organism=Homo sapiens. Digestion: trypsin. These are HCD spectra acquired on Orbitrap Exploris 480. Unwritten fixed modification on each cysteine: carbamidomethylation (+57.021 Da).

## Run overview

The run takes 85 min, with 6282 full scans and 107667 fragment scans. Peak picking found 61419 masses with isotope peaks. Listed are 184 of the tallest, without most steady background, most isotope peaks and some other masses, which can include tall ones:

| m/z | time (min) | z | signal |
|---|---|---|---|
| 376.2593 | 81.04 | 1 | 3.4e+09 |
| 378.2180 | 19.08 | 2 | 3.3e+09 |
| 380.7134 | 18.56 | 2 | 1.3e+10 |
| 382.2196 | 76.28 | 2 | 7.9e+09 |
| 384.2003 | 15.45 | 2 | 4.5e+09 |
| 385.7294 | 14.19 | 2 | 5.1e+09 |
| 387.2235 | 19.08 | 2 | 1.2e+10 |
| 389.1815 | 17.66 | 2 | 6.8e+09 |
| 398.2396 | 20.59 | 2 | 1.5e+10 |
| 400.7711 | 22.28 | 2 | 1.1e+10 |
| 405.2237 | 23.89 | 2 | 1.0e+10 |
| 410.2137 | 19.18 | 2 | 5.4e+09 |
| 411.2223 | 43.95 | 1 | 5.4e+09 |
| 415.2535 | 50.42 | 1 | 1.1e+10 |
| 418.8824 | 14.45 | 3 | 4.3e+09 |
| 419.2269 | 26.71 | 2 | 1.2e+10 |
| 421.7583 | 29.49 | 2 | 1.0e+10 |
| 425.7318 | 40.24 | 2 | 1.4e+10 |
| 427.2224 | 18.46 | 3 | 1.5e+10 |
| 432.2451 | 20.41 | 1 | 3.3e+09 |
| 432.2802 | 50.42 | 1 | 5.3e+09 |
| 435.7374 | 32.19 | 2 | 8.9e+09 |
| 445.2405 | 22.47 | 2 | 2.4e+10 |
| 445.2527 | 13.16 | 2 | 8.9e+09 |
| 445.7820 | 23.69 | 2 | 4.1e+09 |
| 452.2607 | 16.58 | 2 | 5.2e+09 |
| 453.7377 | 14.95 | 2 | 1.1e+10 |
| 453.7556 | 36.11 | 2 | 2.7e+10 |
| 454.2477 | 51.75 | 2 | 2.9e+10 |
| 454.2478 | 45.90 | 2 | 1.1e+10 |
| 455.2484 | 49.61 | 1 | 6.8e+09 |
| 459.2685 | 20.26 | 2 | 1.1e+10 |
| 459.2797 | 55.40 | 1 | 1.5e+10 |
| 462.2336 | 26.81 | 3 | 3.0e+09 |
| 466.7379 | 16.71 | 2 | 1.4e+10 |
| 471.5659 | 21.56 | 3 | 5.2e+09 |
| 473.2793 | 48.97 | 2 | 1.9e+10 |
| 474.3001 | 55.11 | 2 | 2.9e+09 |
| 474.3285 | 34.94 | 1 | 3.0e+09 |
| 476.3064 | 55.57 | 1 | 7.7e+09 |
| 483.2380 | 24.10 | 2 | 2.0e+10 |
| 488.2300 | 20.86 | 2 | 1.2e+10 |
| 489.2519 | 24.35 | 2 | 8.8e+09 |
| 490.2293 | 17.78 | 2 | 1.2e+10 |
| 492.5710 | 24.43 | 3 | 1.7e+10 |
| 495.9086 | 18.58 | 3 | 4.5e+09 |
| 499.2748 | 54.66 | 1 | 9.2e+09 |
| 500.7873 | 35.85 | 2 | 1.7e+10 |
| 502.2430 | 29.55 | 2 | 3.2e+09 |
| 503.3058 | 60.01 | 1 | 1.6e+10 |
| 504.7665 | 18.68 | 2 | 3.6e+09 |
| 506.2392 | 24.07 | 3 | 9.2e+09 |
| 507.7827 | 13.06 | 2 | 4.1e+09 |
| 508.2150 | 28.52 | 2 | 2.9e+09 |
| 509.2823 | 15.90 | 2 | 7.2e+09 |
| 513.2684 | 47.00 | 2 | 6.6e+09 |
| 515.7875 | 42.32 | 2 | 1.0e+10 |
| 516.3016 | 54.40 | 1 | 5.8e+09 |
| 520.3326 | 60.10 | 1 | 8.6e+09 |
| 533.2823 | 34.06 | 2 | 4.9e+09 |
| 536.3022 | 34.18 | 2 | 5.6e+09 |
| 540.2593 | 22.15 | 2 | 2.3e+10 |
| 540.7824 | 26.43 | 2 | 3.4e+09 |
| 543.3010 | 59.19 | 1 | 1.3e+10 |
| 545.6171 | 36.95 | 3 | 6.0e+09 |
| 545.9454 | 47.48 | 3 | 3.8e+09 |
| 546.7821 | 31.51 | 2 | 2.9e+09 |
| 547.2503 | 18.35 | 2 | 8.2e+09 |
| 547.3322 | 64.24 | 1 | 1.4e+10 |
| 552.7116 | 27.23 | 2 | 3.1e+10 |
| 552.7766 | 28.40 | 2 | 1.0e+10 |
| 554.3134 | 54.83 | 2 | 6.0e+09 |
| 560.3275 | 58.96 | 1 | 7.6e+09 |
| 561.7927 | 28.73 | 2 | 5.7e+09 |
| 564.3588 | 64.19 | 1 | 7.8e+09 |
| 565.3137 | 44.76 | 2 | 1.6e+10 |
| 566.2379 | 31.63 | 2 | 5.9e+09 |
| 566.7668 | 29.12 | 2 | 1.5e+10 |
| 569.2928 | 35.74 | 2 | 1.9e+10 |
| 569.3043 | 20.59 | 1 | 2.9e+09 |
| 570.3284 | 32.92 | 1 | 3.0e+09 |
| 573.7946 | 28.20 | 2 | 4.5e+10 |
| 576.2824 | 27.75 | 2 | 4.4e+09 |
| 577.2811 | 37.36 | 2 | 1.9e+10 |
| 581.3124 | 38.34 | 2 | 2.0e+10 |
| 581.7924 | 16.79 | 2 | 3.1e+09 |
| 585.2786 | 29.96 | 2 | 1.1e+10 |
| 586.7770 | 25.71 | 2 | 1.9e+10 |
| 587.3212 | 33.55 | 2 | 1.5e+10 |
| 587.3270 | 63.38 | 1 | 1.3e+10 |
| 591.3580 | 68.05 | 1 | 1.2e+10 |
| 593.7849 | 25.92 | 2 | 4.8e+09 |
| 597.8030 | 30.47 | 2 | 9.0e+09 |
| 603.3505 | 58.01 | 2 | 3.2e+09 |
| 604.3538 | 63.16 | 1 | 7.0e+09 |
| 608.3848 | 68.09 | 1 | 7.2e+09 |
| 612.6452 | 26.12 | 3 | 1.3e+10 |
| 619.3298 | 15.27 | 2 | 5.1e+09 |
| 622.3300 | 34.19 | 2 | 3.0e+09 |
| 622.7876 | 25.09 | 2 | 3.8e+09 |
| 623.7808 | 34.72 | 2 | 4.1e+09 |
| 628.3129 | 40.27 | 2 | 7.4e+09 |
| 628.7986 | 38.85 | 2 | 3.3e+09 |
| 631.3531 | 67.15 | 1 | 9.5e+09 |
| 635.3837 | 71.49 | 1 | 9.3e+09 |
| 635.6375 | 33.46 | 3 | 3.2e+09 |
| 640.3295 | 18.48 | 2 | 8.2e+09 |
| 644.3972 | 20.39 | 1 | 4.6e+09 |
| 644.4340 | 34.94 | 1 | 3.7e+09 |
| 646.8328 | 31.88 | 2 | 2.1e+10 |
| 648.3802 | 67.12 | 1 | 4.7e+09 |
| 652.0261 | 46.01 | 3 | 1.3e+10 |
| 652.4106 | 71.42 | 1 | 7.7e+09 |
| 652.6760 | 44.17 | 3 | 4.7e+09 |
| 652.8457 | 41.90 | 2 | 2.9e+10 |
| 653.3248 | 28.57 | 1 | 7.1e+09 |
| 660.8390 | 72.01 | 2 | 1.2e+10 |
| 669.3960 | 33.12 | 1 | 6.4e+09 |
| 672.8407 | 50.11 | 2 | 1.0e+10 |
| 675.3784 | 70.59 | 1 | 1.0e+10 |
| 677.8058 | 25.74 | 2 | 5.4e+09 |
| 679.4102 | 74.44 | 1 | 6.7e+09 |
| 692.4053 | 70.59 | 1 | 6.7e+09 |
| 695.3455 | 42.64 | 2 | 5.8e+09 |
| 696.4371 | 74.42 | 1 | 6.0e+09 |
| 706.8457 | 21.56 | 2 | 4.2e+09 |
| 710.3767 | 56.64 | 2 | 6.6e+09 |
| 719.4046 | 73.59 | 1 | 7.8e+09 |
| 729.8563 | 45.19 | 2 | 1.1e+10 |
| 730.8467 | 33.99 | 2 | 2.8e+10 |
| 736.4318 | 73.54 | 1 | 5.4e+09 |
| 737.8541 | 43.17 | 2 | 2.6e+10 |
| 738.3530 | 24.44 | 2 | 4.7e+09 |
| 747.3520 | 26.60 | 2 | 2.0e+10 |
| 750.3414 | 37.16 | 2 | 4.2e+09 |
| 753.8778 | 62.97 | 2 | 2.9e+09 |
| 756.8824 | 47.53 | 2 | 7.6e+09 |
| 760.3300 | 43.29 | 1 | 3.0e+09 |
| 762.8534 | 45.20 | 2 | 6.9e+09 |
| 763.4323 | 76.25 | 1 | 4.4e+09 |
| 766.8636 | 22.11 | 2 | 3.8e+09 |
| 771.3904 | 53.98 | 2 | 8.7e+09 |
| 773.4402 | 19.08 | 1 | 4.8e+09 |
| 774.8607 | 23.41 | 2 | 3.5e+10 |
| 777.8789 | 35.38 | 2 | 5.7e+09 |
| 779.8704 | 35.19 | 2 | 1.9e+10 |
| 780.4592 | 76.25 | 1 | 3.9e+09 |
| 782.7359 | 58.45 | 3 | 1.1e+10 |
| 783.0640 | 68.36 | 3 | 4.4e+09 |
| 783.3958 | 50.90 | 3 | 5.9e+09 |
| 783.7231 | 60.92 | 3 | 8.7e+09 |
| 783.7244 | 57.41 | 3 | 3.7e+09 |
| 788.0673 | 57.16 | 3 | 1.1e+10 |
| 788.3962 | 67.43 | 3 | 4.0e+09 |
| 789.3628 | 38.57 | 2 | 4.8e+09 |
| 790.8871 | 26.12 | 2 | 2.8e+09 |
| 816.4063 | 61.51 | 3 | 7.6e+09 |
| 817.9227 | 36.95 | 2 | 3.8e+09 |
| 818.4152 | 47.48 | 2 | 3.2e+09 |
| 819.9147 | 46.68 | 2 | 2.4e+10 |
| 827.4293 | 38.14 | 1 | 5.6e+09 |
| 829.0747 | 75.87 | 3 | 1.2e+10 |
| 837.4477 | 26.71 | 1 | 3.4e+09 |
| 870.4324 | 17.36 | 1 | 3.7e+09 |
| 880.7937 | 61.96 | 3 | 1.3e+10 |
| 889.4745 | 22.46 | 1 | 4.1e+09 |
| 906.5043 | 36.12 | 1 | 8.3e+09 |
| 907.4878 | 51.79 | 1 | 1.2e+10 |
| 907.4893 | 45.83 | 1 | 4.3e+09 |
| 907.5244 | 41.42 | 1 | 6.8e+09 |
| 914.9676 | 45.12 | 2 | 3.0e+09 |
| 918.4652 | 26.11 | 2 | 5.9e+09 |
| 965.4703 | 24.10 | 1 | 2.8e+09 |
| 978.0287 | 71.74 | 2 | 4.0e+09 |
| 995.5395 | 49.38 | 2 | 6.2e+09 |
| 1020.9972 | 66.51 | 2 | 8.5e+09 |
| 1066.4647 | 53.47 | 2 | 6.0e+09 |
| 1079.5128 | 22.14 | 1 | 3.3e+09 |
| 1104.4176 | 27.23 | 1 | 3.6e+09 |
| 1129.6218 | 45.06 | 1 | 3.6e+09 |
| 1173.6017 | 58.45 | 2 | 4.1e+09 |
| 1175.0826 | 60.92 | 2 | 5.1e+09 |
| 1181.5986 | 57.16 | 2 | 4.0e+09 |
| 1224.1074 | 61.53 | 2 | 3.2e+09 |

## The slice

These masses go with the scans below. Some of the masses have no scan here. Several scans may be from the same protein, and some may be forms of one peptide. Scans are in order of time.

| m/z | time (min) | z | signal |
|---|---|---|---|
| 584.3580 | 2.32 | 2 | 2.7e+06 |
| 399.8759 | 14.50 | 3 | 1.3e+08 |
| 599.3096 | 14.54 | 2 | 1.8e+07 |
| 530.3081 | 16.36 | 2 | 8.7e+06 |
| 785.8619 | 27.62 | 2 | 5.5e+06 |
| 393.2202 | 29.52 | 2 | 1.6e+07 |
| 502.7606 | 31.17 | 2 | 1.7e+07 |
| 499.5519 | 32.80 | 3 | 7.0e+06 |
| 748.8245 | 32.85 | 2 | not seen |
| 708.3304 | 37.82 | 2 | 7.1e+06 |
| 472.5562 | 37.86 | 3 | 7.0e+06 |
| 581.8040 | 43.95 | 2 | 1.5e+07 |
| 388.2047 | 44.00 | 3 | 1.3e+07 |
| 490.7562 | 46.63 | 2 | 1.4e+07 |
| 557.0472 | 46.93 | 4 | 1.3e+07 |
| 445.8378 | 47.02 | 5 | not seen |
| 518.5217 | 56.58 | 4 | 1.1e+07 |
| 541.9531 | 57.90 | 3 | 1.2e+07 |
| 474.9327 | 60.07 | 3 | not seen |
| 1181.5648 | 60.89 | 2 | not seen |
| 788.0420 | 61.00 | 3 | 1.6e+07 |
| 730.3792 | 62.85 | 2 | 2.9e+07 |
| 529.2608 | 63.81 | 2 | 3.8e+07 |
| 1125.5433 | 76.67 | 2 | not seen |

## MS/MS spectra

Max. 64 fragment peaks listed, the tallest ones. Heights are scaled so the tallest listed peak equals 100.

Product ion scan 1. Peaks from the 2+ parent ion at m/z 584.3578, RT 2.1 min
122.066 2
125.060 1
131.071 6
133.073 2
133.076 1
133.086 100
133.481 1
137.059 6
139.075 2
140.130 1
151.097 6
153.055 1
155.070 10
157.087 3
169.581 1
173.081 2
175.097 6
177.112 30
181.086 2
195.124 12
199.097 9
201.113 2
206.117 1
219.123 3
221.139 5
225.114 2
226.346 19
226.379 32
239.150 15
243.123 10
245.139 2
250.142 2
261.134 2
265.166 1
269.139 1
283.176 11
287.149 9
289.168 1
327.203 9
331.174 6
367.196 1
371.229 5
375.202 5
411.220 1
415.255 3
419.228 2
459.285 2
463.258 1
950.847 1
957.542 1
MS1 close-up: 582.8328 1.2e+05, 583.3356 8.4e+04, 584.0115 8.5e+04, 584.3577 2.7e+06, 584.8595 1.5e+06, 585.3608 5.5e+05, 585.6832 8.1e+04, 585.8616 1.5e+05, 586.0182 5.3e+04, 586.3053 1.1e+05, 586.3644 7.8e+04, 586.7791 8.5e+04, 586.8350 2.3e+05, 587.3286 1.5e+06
Assigned peaks: -
Best candidate: unknown

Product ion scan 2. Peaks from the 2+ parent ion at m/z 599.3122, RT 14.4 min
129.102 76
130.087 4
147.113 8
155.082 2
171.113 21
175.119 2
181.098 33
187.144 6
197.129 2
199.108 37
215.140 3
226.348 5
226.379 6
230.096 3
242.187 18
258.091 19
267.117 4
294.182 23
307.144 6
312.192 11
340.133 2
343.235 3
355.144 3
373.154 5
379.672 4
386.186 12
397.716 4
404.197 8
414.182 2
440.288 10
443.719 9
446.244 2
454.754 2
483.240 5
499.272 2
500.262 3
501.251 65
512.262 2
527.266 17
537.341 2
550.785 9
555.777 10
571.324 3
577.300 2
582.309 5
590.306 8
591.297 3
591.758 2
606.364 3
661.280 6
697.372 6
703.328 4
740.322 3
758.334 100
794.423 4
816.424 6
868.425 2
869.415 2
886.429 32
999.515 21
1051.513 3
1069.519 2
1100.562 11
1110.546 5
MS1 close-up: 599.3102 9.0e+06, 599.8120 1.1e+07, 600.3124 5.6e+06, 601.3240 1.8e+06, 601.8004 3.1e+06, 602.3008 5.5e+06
Assigned peaks: [(129.102, "y1-H2O+"), (130.087, "y1-NH3+"), (147.113, "y1+"), (171.113, "a2+"), (181.098, "b2-H2O+"), (187.144, "int(TI-CO)"), (197.129, "int(TI-H2O)"), (199.108, "b2+"), (215.140, "int(TI)"), (230.096, "int(PC-CO)"), (242.187, "int(IK)"), (258.091, "int(PC)"), (294.182, "b3-H2O+"), (307.144, "y2+"), (312.192, "b3+"), (343.235, "int(TIK)"), (355.144, "int(PCP)"), (379.672, "y6++"), (386.186, "y3-H2O+"), (397.716, "b7++"), (404.197, "y3+"), (440.288, "b4+"), (443.719, "y7++"), (446.244, "b8++"), (483.240, "y4-H2O+"), (499.272, "int(IKPC)"), (500.262, "y8++"), (501.251, "y4+"), (537.341, "b5+"), (550.785, "y9++"), (590.306, "parent-H2O++"), (661.280, "y5+"), (697.372, "b6+"), (758.334, "y6+"), (794.423, "b7+"), (886.429, "y7+"), (999.515, "y8+"), (1051.513, "b9+"), (1100.562, "y9+")]
Best candidate: PTIKPCPPCK (99%)

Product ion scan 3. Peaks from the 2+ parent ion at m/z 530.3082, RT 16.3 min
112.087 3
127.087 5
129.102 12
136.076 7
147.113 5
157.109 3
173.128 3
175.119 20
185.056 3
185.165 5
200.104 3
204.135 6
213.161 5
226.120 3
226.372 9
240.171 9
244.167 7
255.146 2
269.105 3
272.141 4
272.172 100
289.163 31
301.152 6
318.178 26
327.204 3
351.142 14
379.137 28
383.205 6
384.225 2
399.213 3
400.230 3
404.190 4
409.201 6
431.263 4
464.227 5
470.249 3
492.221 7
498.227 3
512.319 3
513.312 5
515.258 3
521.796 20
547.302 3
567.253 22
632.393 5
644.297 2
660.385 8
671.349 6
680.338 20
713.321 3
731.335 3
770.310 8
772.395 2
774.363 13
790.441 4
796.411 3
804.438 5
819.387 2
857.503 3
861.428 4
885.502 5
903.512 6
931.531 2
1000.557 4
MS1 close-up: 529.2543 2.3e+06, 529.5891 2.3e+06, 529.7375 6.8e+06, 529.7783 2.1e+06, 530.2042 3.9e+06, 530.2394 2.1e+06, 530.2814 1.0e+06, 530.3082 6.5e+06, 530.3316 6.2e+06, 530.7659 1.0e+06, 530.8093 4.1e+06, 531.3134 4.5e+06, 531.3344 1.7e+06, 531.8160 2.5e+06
Assigned peaks: [(112.087, "immonium R-NH3"), (136.076, "immonium Y"), (157.109, "y1-H2O+"), (175.119, "y1+"), (383.205, "y3-NH3+"), (400.230, "y3+"), (513.312, "y4+"), (521.796, "parent-NH3++"), (547.302, "b4+"), (632.393, "a5+"), (660.385, "b5+"), (804.438, "y6+"), (857.503, "a7+"), (885.502, "b7+"), (903.512, "y7+")]
Best candidate: RVYQIPQR (98%)

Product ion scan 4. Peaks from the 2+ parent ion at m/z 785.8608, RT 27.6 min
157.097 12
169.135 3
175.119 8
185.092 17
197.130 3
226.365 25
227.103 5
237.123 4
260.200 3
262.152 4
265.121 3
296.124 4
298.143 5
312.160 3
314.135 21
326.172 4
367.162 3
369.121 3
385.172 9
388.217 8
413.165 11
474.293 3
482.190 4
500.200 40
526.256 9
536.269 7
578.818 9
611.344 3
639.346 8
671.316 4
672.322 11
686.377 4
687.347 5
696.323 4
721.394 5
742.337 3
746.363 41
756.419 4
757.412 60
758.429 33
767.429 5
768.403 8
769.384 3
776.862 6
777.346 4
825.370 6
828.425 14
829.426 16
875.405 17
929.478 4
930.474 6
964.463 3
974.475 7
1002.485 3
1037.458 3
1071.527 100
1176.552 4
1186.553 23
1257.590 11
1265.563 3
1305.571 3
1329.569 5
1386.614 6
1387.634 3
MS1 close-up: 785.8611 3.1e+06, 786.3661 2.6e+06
Assigned peaks: [(157.097, "a2+"), (169.135, "int(PV-CO)"), (175.119, "y1+"), (185.092, "b2+"), (197.130, "int(PV)"), (227.103, "int(PE)"), (262.152, "y2+"), (296.124, "b3-H2O+"), (298.143, "int(PEA)"), (314.135, "b3+"), (326.172, "int(PVE)"), (367.162, "b4-H2O+"), (385.172, "b4+"), (413.165, "int(PEAD)"), (482.190, "b5-H2O+"), (500.200, "b5+"), (536.269, "y10++"), (696.323, "b7+"), (746.363, "y7+"), (776.862, "parent-H2O++"), (777.346, "parent-NH3++"), (825.370, "b8+"), (875.405, "y8+"), (974.475, "y9+"), (1071.527, "y10+"), (1186.553, "y11+"), (1257.590, "y12+")]
Best candidate: SPEADPVEPACGVSR (99%)

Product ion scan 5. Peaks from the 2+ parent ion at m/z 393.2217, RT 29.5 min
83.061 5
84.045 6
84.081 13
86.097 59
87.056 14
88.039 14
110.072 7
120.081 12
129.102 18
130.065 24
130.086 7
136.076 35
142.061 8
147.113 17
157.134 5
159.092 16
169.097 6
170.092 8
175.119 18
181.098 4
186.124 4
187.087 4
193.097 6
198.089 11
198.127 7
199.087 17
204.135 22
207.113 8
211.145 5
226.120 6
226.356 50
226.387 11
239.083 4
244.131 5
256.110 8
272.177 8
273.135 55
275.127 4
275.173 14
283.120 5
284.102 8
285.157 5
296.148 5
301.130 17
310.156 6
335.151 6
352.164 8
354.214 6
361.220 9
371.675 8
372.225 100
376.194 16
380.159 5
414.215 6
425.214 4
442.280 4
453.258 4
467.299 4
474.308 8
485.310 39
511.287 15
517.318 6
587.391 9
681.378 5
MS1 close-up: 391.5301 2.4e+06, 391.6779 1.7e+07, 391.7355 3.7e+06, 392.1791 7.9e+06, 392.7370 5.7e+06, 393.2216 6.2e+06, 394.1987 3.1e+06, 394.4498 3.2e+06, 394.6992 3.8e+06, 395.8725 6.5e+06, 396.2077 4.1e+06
Assigned peaks: [(84.081, "immonium K-NH3"), (86.097, "immonium L/I"), (87.056, "a1+"), (129.102, "y1-H2O+"), (130.086, "y1-NH3+"), (147.113, "y1+"), (159.092, "immonium W"), (169.097, "int(PA)"), (186.124, "y2-H2O+"), (204.135, "y2+"), (211.145, "int(IP)"), (226.120, "int(PAG)"), (273.135, "a2+"), (275.173, "y3+"), (283.120, "b2-H2O+"), (284.102, "b2-NH3+"), (301.130, "b2+"), (354.214, "y4-H2O+"), (372.225, "y4+"), (414.215, "b3+"), (485.310, "y5+")]
Best candidate: NWIPAGK (90%)

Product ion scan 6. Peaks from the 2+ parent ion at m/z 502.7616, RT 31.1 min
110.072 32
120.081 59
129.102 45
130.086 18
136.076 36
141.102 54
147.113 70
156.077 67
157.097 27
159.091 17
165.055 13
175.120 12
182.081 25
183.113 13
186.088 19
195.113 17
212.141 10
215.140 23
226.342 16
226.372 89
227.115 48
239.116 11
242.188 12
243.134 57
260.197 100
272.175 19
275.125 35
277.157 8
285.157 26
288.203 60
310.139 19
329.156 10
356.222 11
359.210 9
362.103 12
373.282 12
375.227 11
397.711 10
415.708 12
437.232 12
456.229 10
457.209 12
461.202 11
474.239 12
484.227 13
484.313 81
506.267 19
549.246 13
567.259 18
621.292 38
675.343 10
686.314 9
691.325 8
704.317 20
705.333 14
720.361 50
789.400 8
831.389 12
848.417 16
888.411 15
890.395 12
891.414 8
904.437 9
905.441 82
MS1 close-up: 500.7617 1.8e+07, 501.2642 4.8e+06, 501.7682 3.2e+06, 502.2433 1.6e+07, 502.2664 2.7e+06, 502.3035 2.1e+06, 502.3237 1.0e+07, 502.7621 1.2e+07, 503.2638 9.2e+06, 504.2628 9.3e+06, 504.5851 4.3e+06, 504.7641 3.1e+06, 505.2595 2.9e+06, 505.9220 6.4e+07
Assigned peaks: [(129.102, "a2+"), (130.086, "y1-NH3+"), (147.113, "y1+"), (157.097, "b2+"), (242.188, "y2-H2O+"), (260.197, "y2+"), (285.157, "b3+"), (362.103, "int(DMD)"), (375.227, "y3+"), (415.708, "y7-H2O++"), (506.267, "y4+"), (621.292, "y5+"), (720.361, "y6+"), (831.389, "y7-NH3+"), (848.417, "y7+"), (888.411, "y8-NH3+"), (905.441, "y8+")]
Best candidate: VGQVDMDIK (90%)

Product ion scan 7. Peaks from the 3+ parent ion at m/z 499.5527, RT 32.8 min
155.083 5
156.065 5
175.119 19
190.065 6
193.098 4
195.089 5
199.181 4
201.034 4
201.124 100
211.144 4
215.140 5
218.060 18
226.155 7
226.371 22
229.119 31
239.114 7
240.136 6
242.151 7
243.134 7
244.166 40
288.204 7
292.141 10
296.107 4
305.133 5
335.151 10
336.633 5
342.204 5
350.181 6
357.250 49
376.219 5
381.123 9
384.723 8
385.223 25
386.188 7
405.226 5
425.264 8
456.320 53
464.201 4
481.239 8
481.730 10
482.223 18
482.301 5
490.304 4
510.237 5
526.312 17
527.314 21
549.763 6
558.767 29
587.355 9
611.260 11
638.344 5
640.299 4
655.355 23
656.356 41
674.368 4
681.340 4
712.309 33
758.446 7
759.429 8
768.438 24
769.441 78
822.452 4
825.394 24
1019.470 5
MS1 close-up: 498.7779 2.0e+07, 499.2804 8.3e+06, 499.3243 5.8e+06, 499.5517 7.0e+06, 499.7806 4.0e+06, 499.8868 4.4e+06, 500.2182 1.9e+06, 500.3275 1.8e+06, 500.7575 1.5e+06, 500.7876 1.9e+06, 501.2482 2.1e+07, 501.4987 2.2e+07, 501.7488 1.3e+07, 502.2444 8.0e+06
Assigned peaks: [(175.119, "y1+"), (190.065, "a2+"), (218.060, "b2+"), (292.141, "int(PGH)"), (335.151, "y2+"), (336.633, "b6++"), (381.123, "b3+"), (405.226, "int(PGHL)"), (481.730, "y7++"), (510.237, "y8++"), (549.763, "y9-H2O++"), (558.767, "y9++"), (611.260, "y4+"), (640.299, "y10++"), (712.309, "y5+"), (825.394, "y6+"), (1019.470, "y8+")]
Best candidate: CGYPGHLTFECR (98%)
Likely also present: DILETHLR (2+, m/z 498.78): b2+ 229.119, y2+ 288.204, b3+ 342.204, y3+ 425.264, y4+ 526.312, y5+ 655.355, y6+ 768.438

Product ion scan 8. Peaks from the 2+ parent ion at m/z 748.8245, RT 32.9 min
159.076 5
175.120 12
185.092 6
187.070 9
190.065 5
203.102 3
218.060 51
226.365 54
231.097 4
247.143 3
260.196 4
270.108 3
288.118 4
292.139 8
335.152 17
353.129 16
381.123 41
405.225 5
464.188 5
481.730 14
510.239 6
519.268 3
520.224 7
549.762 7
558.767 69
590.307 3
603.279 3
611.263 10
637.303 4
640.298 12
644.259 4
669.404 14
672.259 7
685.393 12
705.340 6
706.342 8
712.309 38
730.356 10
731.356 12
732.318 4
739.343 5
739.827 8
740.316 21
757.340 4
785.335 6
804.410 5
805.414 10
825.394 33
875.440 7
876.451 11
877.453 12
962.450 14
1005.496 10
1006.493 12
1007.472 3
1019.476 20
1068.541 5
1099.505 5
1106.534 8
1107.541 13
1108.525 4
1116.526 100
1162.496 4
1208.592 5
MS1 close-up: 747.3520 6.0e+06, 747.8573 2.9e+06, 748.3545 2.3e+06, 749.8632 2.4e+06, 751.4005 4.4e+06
The same neutral mass as scan 7, in a different charge state and at about the same time. Shared peaks include that scan's y4+, y5+, y6+, y7++, y8+, y8++, y9++ and y10++.
Assigned peaks: [(175.120, "y1+"), (190.065, "a2+"), (218.060, "b2+"), (292.139, "int(PGH)"), (335.152, "y2+"), (353.129, "a3+"), (381.123, "b3+"), (405.225, "int(PGHL)"), (464.188, "y3+"), (481.730, "y7++"), (510.239, "y8++"), (549.762, "y9-H2O++"), (558.767, "y9++"), (611.263, "y4+"), (640.298, "y10++"), (644.259, "a6+"), (672.259, "b6+"), (712.309, "y5+"), (739.827, "parent-H2O++"), (740.316, "parent-NH3++"), (785.335, "b7+"), (825.394, "y6+"), (962.450, "y7+"), (1019.476, "y8+"), (1099.505, "y9-NH3+"), (1116.526, "y9+"), (1162.496, "b10+")]
Best candidate: CGYPGHLTFECR (99%)

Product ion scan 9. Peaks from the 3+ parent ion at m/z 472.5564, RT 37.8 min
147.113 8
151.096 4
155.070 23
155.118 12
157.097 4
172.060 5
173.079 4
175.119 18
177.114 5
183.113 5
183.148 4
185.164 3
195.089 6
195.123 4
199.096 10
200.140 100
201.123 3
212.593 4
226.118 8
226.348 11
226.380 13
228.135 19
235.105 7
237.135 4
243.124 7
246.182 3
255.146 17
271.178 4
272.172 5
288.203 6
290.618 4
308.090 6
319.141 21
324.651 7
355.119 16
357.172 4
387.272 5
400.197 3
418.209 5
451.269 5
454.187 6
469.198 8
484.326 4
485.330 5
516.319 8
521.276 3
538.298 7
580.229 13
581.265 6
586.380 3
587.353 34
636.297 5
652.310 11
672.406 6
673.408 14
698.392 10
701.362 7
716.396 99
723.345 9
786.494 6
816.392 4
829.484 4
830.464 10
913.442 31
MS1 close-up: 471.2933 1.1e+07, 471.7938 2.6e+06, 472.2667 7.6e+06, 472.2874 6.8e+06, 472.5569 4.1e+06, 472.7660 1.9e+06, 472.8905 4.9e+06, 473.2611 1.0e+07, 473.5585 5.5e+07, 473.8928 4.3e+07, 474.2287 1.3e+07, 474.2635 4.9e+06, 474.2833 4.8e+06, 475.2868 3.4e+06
Assigned peaks: [(195.089, "b2+"), (290.618, "b5++"), (319.141, "y2+"), (355.119, "b3+"), (400.197, "y3-H2O+"), (418.209, "y3+"), (580.229, "b5+"), (581.265, "y4+"), (652.310, "y5+"), (723.345, "y6+")]
Best candidate: GHCPQLAAYVHY (90%)

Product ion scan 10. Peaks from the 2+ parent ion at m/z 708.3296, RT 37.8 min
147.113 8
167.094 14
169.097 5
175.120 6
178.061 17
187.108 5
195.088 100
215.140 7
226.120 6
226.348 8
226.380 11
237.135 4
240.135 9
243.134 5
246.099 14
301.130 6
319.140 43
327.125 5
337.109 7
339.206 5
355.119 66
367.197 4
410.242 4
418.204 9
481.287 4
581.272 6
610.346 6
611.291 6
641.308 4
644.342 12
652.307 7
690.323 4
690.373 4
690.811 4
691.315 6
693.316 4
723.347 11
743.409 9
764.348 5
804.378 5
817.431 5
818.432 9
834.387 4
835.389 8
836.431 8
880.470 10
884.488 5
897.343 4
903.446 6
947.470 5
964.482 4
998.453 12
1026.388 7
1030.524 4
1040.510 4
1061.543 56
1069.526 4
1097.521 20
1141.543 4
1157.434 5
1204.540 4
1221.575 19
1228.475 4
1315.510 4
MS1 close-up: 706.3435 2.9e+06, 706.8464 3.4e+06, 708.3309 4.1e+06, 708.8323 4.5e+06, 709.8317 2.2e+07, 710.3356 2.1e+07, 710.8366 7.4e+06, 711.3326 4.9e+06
Same neutral mass as scan 9, in a different charge state and at about the same time. Recurring here: scan 9's b2+, b3+, y2+, y4+, y5+ and y6+.
Assigned peaks: [(167.094, "a2+"), (195.088, "b2+"), (226.120, "int(PQ)"), (237.135, "int(VH)"), (301.130, "y2-H2O+"), (319.140, "y2+"), (327.125, "a3+"), (337.109, "b3-H2O+"), (355.119, "b3+"), (410.242, "int(PQLA)"), (581.272, "y4+"), (611.291, "y10++"), (644.342, "int(PQLAAY)"), (652.307, "y5+"), (693.316, "b6+"), (723.347, "y6+"), (764.348, "b7+"), (835.389, "b8+"), (836.431, "y7+"), (947.470, "y8-NH3+"), (964.482, "y8+"), (998.453, "b9+"), (1061.543, "y9+"), (1069.526, "a10+"), (1097.521, "b10+"), (1204.540, "y10-NH3+"), (1221.575, "y10+")]
Best candidate: GHCPQLAAYVHY (99%)

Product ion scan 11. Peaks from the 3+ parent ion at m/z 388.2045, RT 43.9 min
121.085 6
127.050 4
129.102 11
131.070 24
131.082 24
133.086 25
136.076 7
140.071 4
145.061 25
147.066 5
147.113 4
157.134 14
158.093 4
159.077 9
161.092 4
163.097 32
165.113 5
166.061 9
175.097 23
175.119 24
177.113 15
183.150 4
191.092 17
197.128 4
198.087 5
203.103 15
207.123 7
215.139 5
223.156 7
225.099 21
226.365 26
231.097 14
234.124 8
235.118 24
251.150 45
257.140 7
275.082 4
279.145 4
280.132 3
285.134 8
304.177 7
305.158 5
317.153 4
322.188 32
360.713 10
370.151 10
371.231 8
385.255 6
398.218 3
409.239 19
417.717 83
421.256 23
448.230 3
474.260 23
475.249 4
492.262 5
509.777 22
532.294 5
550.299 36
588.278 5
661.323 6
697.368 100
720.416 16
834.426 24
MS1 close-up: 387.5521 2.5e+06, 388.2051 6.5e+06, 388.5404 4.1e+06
Assigned peaks: [(127.050, "b2-H2O+"), (131.082, "int(SA-CO)"), (145.061, "b2+"), (158.093, "y1-NH3+"), (159.077, "int(SA)"), (175.119, "y1+"), (198.087, "b3-H2O+"), (223.156, "int(LH-CO)"), (251.150, "int(LH)"), (257.140, "int(HF-CO)"), (285.134, "int(HF)"), (304.177, "y2-H2O+"), (305.158, "y2-NH3+"), (322.188, "y2+"), (398.218, "int(LHF)"), (417.717, "y6++"), (421.256, "y3+"), (448.230, "b5-H2O+"), (474.260, "y7++"), (509.777, "y8++"), (550.299, "y4+"), (697.368, "y5+"), (834.426, "y6+")]
Best candidate: GSALHFEVFR (99%)

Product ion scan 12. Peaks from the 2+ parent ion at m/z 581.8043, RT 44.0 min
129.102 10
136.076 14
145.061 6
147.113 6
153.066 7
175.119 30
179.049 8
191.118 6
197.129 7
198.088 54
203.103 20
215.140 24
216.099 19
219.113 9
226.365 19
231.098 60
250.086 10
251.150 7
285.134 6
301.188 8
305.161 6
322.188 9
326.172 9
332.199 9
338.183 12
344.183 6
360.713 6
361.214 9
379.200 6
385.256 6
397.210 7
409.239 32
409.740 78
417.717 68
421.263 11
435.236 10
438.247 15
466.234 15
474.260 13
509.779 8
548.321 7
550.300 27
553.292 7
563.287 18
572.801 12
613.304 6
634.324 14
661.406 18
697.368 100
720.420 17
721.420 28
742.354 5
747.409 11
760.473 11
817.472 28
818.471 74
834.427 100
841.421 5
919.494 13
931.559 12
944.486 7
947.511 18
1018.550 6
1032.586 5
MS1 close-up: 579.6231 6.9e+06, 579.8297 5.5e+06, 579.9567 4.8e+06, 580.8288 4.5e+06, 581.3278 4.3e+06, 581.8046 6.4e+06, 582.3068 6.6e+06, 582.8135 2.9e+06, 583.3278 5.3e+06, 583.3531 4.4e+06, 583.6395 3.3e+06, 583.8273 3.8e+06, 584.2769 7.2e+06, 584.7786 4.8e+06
The same neutral mass as scan 11, in a different charge state and at about the same time. Recurring here: that scan's y1+, y2+, y4+, y5+, y6+, y6++, y7++ and y8++.
Assigned peaks: [(145.061, "b2+"), (175.119, "y1+"), (198.088, "b3-H2O+"), (216.099, "b3+"), (251.150, "int(LH)"), (285.134, "int(HF)"), (305.161, "y2-NH3+"), (322.188, "y2+"), (417.717, "y6++"), (474.260, "y7++"), (509.779, "y8++"), (550.300, "y4+"), (553.292, "y9++"), (572.801, "parent-H2O++"), (613.304, "b6+"), (697.368, "y5+"), (742.354, "b7+"), (834.427, "y6+"), (841.421, "b8+"), (947.511, "y7+"), (1018.550, "y8+")]
Best candidate: GSALHFEVFR (99%)

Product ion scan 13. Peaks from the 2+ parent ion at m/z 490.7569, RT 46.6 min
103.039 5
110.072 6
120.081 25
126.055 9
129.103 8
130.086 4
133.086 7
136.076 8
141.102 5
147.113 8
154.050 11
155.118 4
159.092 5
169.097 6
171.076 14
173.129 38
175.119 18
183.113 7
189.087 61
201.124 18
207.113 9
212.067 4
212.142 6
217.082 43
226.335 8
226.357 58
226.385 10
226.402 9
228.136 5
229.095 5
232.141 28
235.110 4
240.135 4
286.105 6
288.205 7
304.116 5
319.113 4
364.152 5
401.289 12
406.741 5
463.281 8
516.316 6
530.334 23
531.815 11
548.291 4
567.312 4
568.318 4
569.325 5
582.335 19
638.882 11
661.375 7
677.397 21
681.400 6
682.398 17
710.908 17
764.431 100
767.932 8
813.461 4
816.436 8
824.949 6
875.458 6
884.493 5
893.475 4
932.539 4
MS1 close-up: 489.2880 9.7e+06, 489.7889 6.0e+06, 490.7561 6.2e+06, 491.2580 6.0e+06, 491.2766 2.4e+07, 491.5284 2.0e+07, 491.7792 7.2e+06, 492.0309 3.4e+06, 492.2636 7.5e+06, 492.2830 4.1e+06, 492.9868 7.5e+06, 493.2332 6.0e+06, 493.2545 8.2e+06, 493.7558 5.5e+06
Assigned peaks: [(120.081, "immonium F"), (175.119, "y1+"), (189.087, "a2+"), (207.113, "int(SF-CO)"), (217.082, "b2+"), (235.110, "int(SF)"), (286.105, "b3-H2O+"), (288.205, "y2+"), (304.116, "b3+"), (364.152, "int(ESF)"), (401.289, "y3+"), (530.334, "y4+"), (677.397, "y5+"), (764.431, "y6+"), (875.458, "y7-H2O+"), (893.475, "y7+")]
Best candidate: SESFELLR (99%)

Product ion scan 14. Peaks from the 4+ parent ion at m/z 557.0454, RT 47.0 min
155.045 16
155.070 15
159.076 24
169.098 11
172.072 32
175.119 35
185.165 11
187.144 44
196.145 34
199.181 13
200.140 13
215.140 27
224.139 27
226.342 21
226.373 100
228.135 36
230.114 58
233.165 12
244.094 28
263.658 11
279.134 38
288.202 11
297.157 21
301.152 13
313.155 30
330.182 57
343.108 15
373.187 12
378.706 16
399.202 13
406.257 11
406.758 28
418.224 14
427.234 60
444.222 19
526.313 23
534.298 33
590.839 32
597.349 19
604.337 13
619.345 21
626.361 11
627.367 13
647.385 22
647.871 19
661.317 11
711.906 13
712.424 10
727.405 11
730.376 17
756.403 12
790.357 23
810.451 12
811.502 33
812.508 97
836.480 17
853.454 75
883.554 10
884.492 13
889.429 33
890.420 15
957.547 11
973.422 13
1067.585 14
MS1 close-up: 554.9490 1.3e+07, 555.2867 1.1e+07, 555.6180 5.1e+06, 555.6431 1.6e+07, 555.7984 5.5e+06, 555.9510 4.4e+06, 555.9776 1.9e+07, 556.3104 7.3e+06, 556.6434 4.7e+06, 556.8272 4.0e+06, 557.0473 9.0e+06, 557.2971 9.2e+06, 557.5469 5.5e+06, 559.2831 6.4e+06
Assigned peaks: [(155.045, "b2-NH3+"), (172.072, "b2+"), (175.119, "y1+"), (288.202, "y2+"), (343.108, "b4-NH3+"), (378.706, "y6++"), (427.234, "y7++"), (534.298, "y9++"), (590.839, "y10++"), (619.345, "y5+"), (647.385, "y11++"), (711.906, "y12++"), (756.403, "y6+"), (853.454, "y7+"), (1067.585, "y9+")]
Best candidate: GNMGVSSGLELLTLPHGHHLR (99%)

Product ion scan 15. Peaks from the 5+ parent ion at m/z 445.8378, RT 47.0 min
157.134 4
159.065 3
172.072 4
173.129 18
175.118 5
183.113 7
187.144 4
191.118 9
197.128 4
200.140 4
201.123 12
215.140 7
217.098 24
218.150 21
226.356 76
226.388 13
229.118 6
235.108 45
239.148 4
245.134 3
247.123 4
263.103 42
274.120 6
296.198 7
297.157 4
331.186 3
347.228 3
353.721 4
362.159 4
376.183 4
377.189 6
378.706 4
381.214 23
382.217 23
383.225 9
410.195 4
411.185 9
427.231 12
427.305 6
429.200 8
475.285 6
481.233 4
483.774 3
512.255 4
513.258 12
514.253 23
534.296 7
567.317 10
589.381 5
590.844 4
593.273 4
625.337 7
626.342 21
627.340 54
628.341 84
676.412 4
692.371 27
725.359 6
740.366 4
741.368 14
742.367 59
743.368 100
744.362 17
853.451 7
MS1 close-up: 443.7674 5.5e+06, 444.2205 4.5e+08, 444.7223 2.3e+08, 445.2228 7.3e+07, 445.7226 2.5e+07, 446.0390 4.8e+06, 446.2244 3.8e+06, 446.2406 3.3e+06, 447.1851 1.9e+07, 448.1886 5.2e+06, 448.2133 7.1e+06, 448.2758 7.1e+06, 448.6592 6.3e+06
Same neutral mass as scan 14, in a different charge state and at about the same time. The peaks in common include scan 14's b2+, y1+, y6++, y7+, y7++, y9++ and y10++.
Assigned peaks: [(172.072, "b2+"), (175.118, "y1+"), (378.706, "y6++"), (427.231, "y7++"), (483.774, "y8++"), (534.296, "y9++"), (590.844, "y10++"), (853.451, "y7+")]
Best candidate: GNMGVSSGLELLTLPHGHHLR (90%)

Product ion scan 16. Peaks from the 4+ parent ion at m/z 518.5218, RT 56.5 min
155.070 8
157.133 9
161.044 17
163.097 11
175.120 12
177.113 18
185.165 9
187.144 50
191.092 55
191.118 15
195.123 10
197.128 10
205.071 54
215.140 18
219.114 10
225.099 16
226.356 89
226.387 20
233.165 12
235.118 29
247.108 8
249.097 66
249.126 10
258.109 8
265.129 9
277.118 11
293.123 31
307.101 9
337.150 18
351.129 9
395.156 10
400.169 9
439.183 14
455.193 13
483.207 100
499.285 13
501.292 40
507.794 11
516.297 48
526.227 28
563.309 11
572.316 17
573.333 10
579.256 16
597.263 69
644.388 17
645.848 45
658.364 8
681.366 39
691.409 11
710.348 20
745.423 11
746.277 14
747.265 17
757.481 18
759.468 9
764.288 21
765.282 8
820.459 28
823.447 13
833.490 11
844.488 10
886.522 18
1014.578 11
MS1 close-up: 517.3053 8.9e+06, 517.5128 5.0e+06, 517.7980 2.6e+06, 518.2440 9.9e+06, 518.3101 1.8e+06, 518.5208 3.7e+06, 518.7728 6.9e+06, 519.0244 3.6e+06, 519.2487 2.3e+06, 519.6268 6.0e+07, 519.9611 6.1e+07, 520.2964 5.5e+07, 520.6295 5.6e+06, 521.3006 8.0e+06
Assigned peaks: [(175.120, "y1+"), (225.099, "b2+"), (455.193, "b4+"), (499.285, "y8-NH3++"), (507.794, "y8++"), (516.297, "y4+"), (526.227, "b5+"), (563.309, "y9-H2O++"), (572.316, "y9++"), (579.256, "b6-H2O+"), (597.263, "b6+"), (644.388, "y5+"), (645.848, "y10++"), (681.366, "y11++"), (710.348, "b7+"), (757.481, "y6+"), (886.522, "y7+"), (1014.578, "y8+")]
Best candidate: SHTEAALAFEQELKPLMR (99%)

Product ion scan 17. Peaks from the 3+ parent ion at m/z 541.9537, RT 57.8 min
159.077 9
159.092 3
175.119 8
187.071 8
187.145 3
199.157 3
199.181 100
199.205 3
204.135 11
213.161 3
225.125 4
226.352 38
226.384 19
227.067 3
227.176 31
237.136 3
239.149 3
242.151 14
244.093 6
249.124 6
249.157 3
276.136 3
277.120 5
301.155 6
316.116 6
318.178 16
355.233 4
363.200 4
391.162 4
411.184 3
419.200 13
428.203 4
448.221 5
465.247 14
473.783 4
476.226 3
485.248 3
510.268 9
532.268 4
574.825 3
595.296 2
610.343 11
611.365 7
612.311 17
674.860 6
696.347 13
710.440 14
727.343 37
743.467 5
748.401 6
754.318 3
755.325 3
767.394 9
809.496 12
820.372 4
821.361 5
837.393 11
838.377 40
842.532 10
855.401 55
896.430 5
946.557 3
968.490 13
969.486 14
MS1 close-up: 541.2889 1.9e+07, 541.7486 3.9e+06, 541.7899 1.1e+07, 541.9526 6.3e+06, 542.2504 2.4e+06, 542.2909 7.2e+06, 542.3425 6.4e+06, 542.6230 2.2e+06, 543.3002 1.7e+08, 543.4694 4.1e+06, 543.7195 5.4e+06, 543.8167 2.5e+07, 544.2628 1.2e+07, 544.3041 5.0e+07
Assigned peaks: [(175.119, "y1+"), (276.136, "b3+"), (473.783, "y8++"), (574.825, "y10++"), (610.343, "y11++"), (611.365, "y5+"), (674.860, "y12++"), (710.440, "y6+"), (748.401, "y13++"), (809.496, "y7+"), (946.557, "y8+")]
Best candidate: GAFEAMAHVVSLVHR (90%)
Likely also present: LLQDFFNGK (2+, m/z 541.29): y2+ 204.135, b2+ 227.176, y3+ 318.178, b3+ 355.233, y4+ 465.247, y6+ 727.343, y7+ 855.401, y8+ 968.490

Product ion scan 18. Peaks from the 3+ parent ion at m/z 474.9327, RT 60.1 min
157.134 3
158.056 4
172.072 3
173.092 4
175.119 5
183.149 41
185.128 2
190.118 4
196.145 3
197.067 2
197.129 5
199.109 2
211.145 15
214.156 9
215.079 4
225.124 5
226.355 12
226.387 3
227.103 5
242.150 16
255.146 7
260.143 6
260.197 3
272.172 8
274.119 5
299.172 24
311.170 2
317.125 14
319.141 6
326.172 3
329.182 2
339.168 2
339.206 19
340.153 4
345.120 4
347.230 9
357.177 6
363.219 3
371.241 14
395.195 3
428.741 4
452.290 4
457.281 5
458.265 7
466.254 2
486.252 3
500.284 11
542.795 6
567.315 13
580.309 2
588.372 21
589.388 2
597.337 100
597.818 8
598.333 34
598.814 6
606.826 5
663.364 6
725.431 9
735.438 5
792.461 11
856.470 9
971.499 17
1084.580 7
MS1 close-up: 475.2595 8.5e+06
Assigned peaks: [(175.119, "y1+"), (183.149, "a2+"), (197.129, "int(VP)"), (199.109, "int(PE-CO)"), (211.145, "b2+"), (214.156, "int(LQ-CO)"), (227.103, "int(PE)"), (242.150, "int(LQ)"), (255.146, "y2-NH3+"), (260.143, "int(MK)"), (272.172, "y2+"), (299.172, "y5++"), (326.172, "int(PEV)"), (339.206, "b3+"), (357.177, "int(QID)"), (363.219, "y6++"), (371.241, "y3+"), (428.741, "y7++"), (452.290, "b4+"), (486.252, "y8++"), (500.284, "y4+"), (542.795, "y9++"), (567.315, "b5+"), (580.309, "y5-NH3+"), (597.337, "y5+"), (597.818, "y10-H2O++"), (606.826, "y10++"), (663.364, "y11++"), (725.431, "y6+"), (856.470, "y7+"), (971.499, "y8+"), (1084.580, "y9+")]
Best candidate: PLQIDMKPEVPR (99%)

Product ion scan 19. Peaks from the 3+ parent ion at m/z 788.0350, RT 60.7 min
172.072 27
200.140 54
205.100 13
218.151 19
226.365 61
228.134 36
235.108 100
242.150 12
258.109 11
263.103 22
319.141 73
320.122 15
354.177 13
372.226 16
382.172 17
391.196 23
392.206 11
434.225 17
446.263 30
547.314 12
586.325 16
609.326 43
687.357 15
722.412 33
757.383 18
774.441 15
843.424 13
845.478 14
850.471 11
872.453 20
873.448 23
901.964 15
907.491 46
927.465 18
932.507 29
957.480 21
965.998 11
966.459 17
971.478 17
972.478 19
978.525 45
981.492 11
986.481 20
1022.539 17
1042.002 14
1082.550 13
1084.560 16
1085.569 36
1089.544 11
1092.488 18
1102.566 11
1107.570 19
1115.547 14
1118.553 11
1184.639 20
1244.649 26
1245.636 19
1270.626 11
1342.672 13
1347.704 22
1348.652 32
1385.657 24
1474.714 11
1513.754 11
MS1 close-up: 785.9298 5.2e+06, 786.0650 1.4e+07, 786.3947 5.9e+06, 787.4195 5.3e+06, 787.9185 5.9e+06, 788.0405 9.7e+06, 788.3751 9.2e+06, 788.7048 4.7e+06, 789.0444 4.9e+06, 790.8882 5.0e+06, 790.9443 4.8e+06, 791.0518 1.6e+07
Assigned peaks: [(235.108, "a2+"), (258.109, "int(EAG)"), (263.103, "b2+"), (446.263, "y4+"), (609.326, "y5+"), (722.412, "y6+"), (757.383, "y13++"), (850.471, "y7+"), (907.491, "y8+"), (978.525, "y9+"), (986.481, "y17++"), (1042.002, "y18-NH3++"), (1092.488, "b9+"), (1107.570, "y10+"), (1115.547, "y19-NH3++"), (1270.626, "y11+"), (1385.657, "y12+"), (1513.754, "y13+")]
Best candidate: DFQEETVKDYEAGQLYGLEK (90%)
Likely also present: NIYVLQELDNPGAK (2+, m/z 787.42): y2+ 218.151, b2+ 228.134, y4+ 372.226, b3+ 391.196, y8+ 843.424, y9+ 971.478, y10+ 1084.560

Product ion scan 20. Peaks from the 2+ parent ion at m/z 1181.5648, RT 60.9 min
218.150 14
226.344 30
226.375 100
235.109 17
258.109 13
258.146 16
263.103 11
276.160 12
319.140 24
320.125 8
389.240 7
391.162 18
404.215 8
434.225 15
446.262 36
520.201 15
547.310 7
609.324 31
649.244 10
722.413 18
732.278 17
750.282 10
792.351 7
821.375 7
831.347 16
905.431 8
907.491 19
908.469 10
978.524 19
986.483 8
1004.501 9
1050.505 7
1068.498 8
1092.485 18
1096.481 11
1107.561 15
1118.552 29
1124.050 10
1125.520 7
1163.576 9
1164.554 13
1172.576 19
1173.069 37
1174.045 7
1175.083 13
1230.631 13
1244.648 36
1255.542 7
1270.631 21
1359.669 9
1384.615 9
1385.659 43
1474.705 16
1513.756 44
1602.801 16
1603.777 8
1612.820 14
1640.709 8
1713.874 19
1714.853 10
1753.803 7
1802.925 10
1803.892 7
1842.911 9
Same neutral mass as scan 19, at another charge and at about the same time. Shared peaks include that scan's y6+, y8+, y9+, y10+, y11+, y12+, y13+ and y17++.
Assigned peaks: [(235.109, "a2+"), (258.109, "int(QE)"), (258.146, "y2-H2O+"), (263.103, "b2+"), (276.160, "y2+"), (389.240, "y3+"), (391.162, "b3+"), (446.262, "y4+"), (520.201, "b4+"), (609.324, "y5+"), (649.244, "b5+"), (722.413, "y6+"), (732.278, "b6-H2O+"), (831.347, "b7-H2O+"), (907.491, "y8+"), (978.524, "y9+"), (986.483, "y17++"), (1050.505, "y18++"), (1092.485, "b9+"), (1107.561, "y10+"), (1124.050, "y19++"), (1255.542, "b10+"), (1270.631, "y11+"), (1385.659, "y12+"), (1513.756, "y13+"), (1612.820, "y14+"), (1640.709, "b14+"), (1713.874, "y15+"), (1753.803, "b15+"), (1842.911, "y16+")]
Best candidate: DFQEETVKDYEAGQLYGLEK (99%)

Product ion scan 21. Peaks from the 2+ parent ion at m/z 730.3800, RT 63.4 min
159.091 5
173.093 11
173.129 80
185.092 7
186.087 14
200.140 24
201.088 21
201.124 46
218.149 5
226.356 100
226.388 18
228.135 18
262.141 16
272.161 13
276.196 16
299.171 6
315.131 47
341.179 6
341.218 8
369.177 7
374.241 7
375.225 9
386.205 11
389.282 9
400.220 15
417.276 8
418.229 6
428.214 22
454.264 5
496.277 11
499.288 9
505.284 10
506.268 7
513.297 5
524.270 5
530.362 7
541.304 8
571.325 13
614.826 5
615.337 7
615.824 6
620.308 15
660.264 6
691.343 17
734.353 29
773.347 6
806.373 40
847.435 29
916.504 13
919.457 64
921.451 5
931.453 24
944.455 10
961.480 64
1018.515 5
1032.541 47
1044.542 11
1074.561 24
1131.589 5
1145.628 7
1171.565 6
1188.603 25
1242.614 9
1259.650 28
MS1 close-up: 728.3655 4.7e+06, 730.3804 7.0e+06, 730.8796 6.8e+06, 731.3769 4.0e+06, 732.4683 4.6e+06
Assigned peaks: -
Best candidate: unassigned

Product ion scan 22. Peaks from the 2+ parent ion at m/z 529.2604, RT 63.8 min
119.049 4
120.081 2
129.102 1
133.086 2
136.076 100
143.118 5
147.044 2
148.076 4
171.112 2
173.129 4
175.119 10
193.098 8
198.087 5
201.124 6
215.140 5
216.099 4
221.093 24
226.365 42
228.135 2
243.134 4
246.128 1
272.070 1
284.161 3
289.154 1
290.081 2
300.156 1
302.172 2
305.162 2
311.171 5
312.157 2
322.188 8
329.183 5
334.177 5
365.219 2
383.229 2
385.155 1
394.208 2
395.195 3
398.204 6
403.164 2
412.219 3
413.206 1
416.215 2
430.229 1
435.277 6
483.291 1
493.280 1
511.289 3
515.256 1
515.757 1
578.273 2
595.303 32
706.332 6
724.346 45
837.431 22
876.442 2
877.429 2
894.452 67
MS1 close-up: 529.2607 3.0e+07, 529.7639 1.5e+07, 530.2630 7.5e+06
Assigned peaks: [(120.081, "immonium F"), (136.076, "immonium Y"), (143.118, "int(GL-CO)"), (171.112, "int(GL)"), (175.119, "y1+"), (193.098, "a2+"), (215.140, "int(LE-CO)"), (221.093, "b2+"), (243.134, "int(LE)"), (272.070, "int(EC-H2O)"), (290.081, "int(EC)"), (300.156, "int(GLE)"), (305.162, "y2-NH3+"), (322.188, "y2+"), (334.177, "b3+"), (385.155, "int(LEC-H2O)"), (403.164, "int(LEC)"), (435.277, "y3+"), (578.273, "y4-NH3+"), (595.303, "y4+"), (706.332, "y5-H2O+"), (724.346, "y5+"), (837.431, "y6+"), (876.442, "y7-H2O+"), (877.429, "y7-NH3+"), (894.452, "y7+")]
Best candidate: YGLECLFR (99%)

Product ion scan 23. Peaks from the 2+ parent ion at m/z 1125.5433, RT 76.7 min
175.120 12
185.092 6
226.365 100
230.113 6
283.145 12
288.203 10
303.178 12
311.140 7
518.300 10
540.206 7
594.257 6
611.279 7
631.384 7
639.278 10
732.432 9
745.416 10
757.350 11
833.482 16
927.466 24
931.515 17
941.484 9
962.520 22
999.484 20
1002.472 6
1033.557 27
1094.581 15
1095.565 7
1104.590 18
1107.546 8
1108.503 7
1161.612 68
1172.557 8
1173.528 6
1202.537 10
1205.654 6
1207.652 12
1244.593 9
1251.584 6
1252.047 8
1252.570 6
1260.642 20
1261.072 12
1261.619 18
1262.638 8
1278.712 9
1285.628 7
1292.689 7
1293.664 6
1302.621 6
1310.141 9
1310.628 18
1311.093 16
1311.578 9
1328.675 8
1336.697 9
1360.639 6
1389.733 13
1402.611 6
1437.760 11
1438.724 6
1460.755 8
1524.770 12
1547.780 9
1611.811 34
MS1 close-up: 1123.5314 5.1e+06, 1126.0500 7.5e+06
Assigned peaks: [(283.145, "a2+"), (311.140, "b2+"), (540.206, "b4+"), (611.279, "a5+"), (639.278, "b5+"), (745.416, "y6+"), (931.515, "y8+"), (1094.581, "y9+"), (1207.652, "y10+"), (1336.697, "y11+"), (1437.760, "y12+"), (1524.770, "y13+"), (1611.811, "y14+")]
Best candidate: YFDNVSSTELYSVDQELLK (99%)

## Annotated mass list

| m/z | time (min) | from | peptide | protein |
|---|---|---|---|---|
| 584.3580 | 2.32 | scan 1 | unassigned | - |
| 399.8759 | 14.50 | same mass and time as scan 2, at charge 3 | PTIKPCPPCK | - |
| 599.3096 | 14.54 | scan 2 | PTIKPCPPCK | - |
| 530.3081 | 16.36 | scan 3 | RVYQIPQR | KIF1C |
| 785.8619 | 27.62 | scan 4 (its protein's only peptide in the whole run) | SPEADPVEPACGVSR | FAM110B (rests on one peptide) |
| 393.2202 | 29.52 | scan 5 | NWIPAGK | HOMER3 |
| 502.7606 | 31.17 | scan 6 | VGQVDMDIK | KIF1C |
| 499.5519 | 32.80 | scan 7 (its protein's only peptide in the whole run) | CGYPGHLTFECR | SREK1IP1 (rests on one peptide) |
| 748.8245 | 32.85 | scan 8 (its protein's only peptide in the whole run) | CGYPGHLTFECR | SREK1IP1 (rests on one peptide) |
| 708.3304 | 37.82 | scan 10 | GHCPQLAAYVHY | DOCK6 |
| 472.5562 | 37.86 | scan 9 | GHCPQLAAYVHY | DOCK6 |
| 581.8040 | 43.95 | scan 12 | GSALHFEVFR | SH2D3A |
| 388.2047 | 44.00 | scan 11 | GSALHFEVFR | SH2D3A |
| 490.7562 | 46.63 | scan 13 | SESFELLR | RMDN2 |
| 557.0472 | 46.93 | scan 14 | GNMGVSSGLELLTLPHGHHLR | SH2D3A |
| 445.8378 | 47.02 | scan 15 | GNMGVSSGLELLTLPHGHHLR | SH2D3A |
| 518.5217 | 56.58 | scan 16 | SHTEAALAFEQELKPLMR | SH2D3A |
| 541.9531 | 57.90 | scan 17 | GAFEAMAHVVSLVHR | DOCK6 |
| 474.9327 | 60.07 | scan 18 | PLQIDMKPEVPR | LARP1 |
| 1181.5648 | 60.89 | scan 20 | DFQEETVKDYEAGQLYGLEK | LARP1 |
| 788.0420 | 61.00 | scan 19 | DFQEETVKDYEAGQLYGLEK | LARP1 |
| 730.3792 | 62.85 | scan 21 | unassigned | - |
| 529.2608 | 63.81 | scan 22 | YGLECLFR | LARP1 (or a close relative) |
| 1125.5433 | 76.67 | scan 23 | YFDNVSSTELYSVDQELLK | LARP1 |

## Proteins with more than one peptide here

- Scans 3 and 6: 2 peptides of Kinesin-like protein KIF1C (KIF1C, O43896). These scans cover residues 525-533 and 724-731 of its 1103 residues.
- Scans 9, 10 and 17: 2 peptides of Dedicator of cytokinesis protein 6 (DOCK6, Q96HP0). These scans cover residues 803-817 and 827-838 of its 2047 residues.
- Scans 11, 12, 14, 15 and 16: 3 peptides of SH2 domain-containing protein 3A (SH2D3A, Q9BRG2). These scans cover residues 55-64, 340-360 and 438-455 of its 576 residues.
- Scans 18, 19, 20, 22 and 23: 4 peptides of La-related protein 1 (LARP1, Q6PKG0). These scans cover residues 254-265, 386-404, 949-956 and 973-992 of its 1096 residues. 1 of the peptides could also come from a close relative.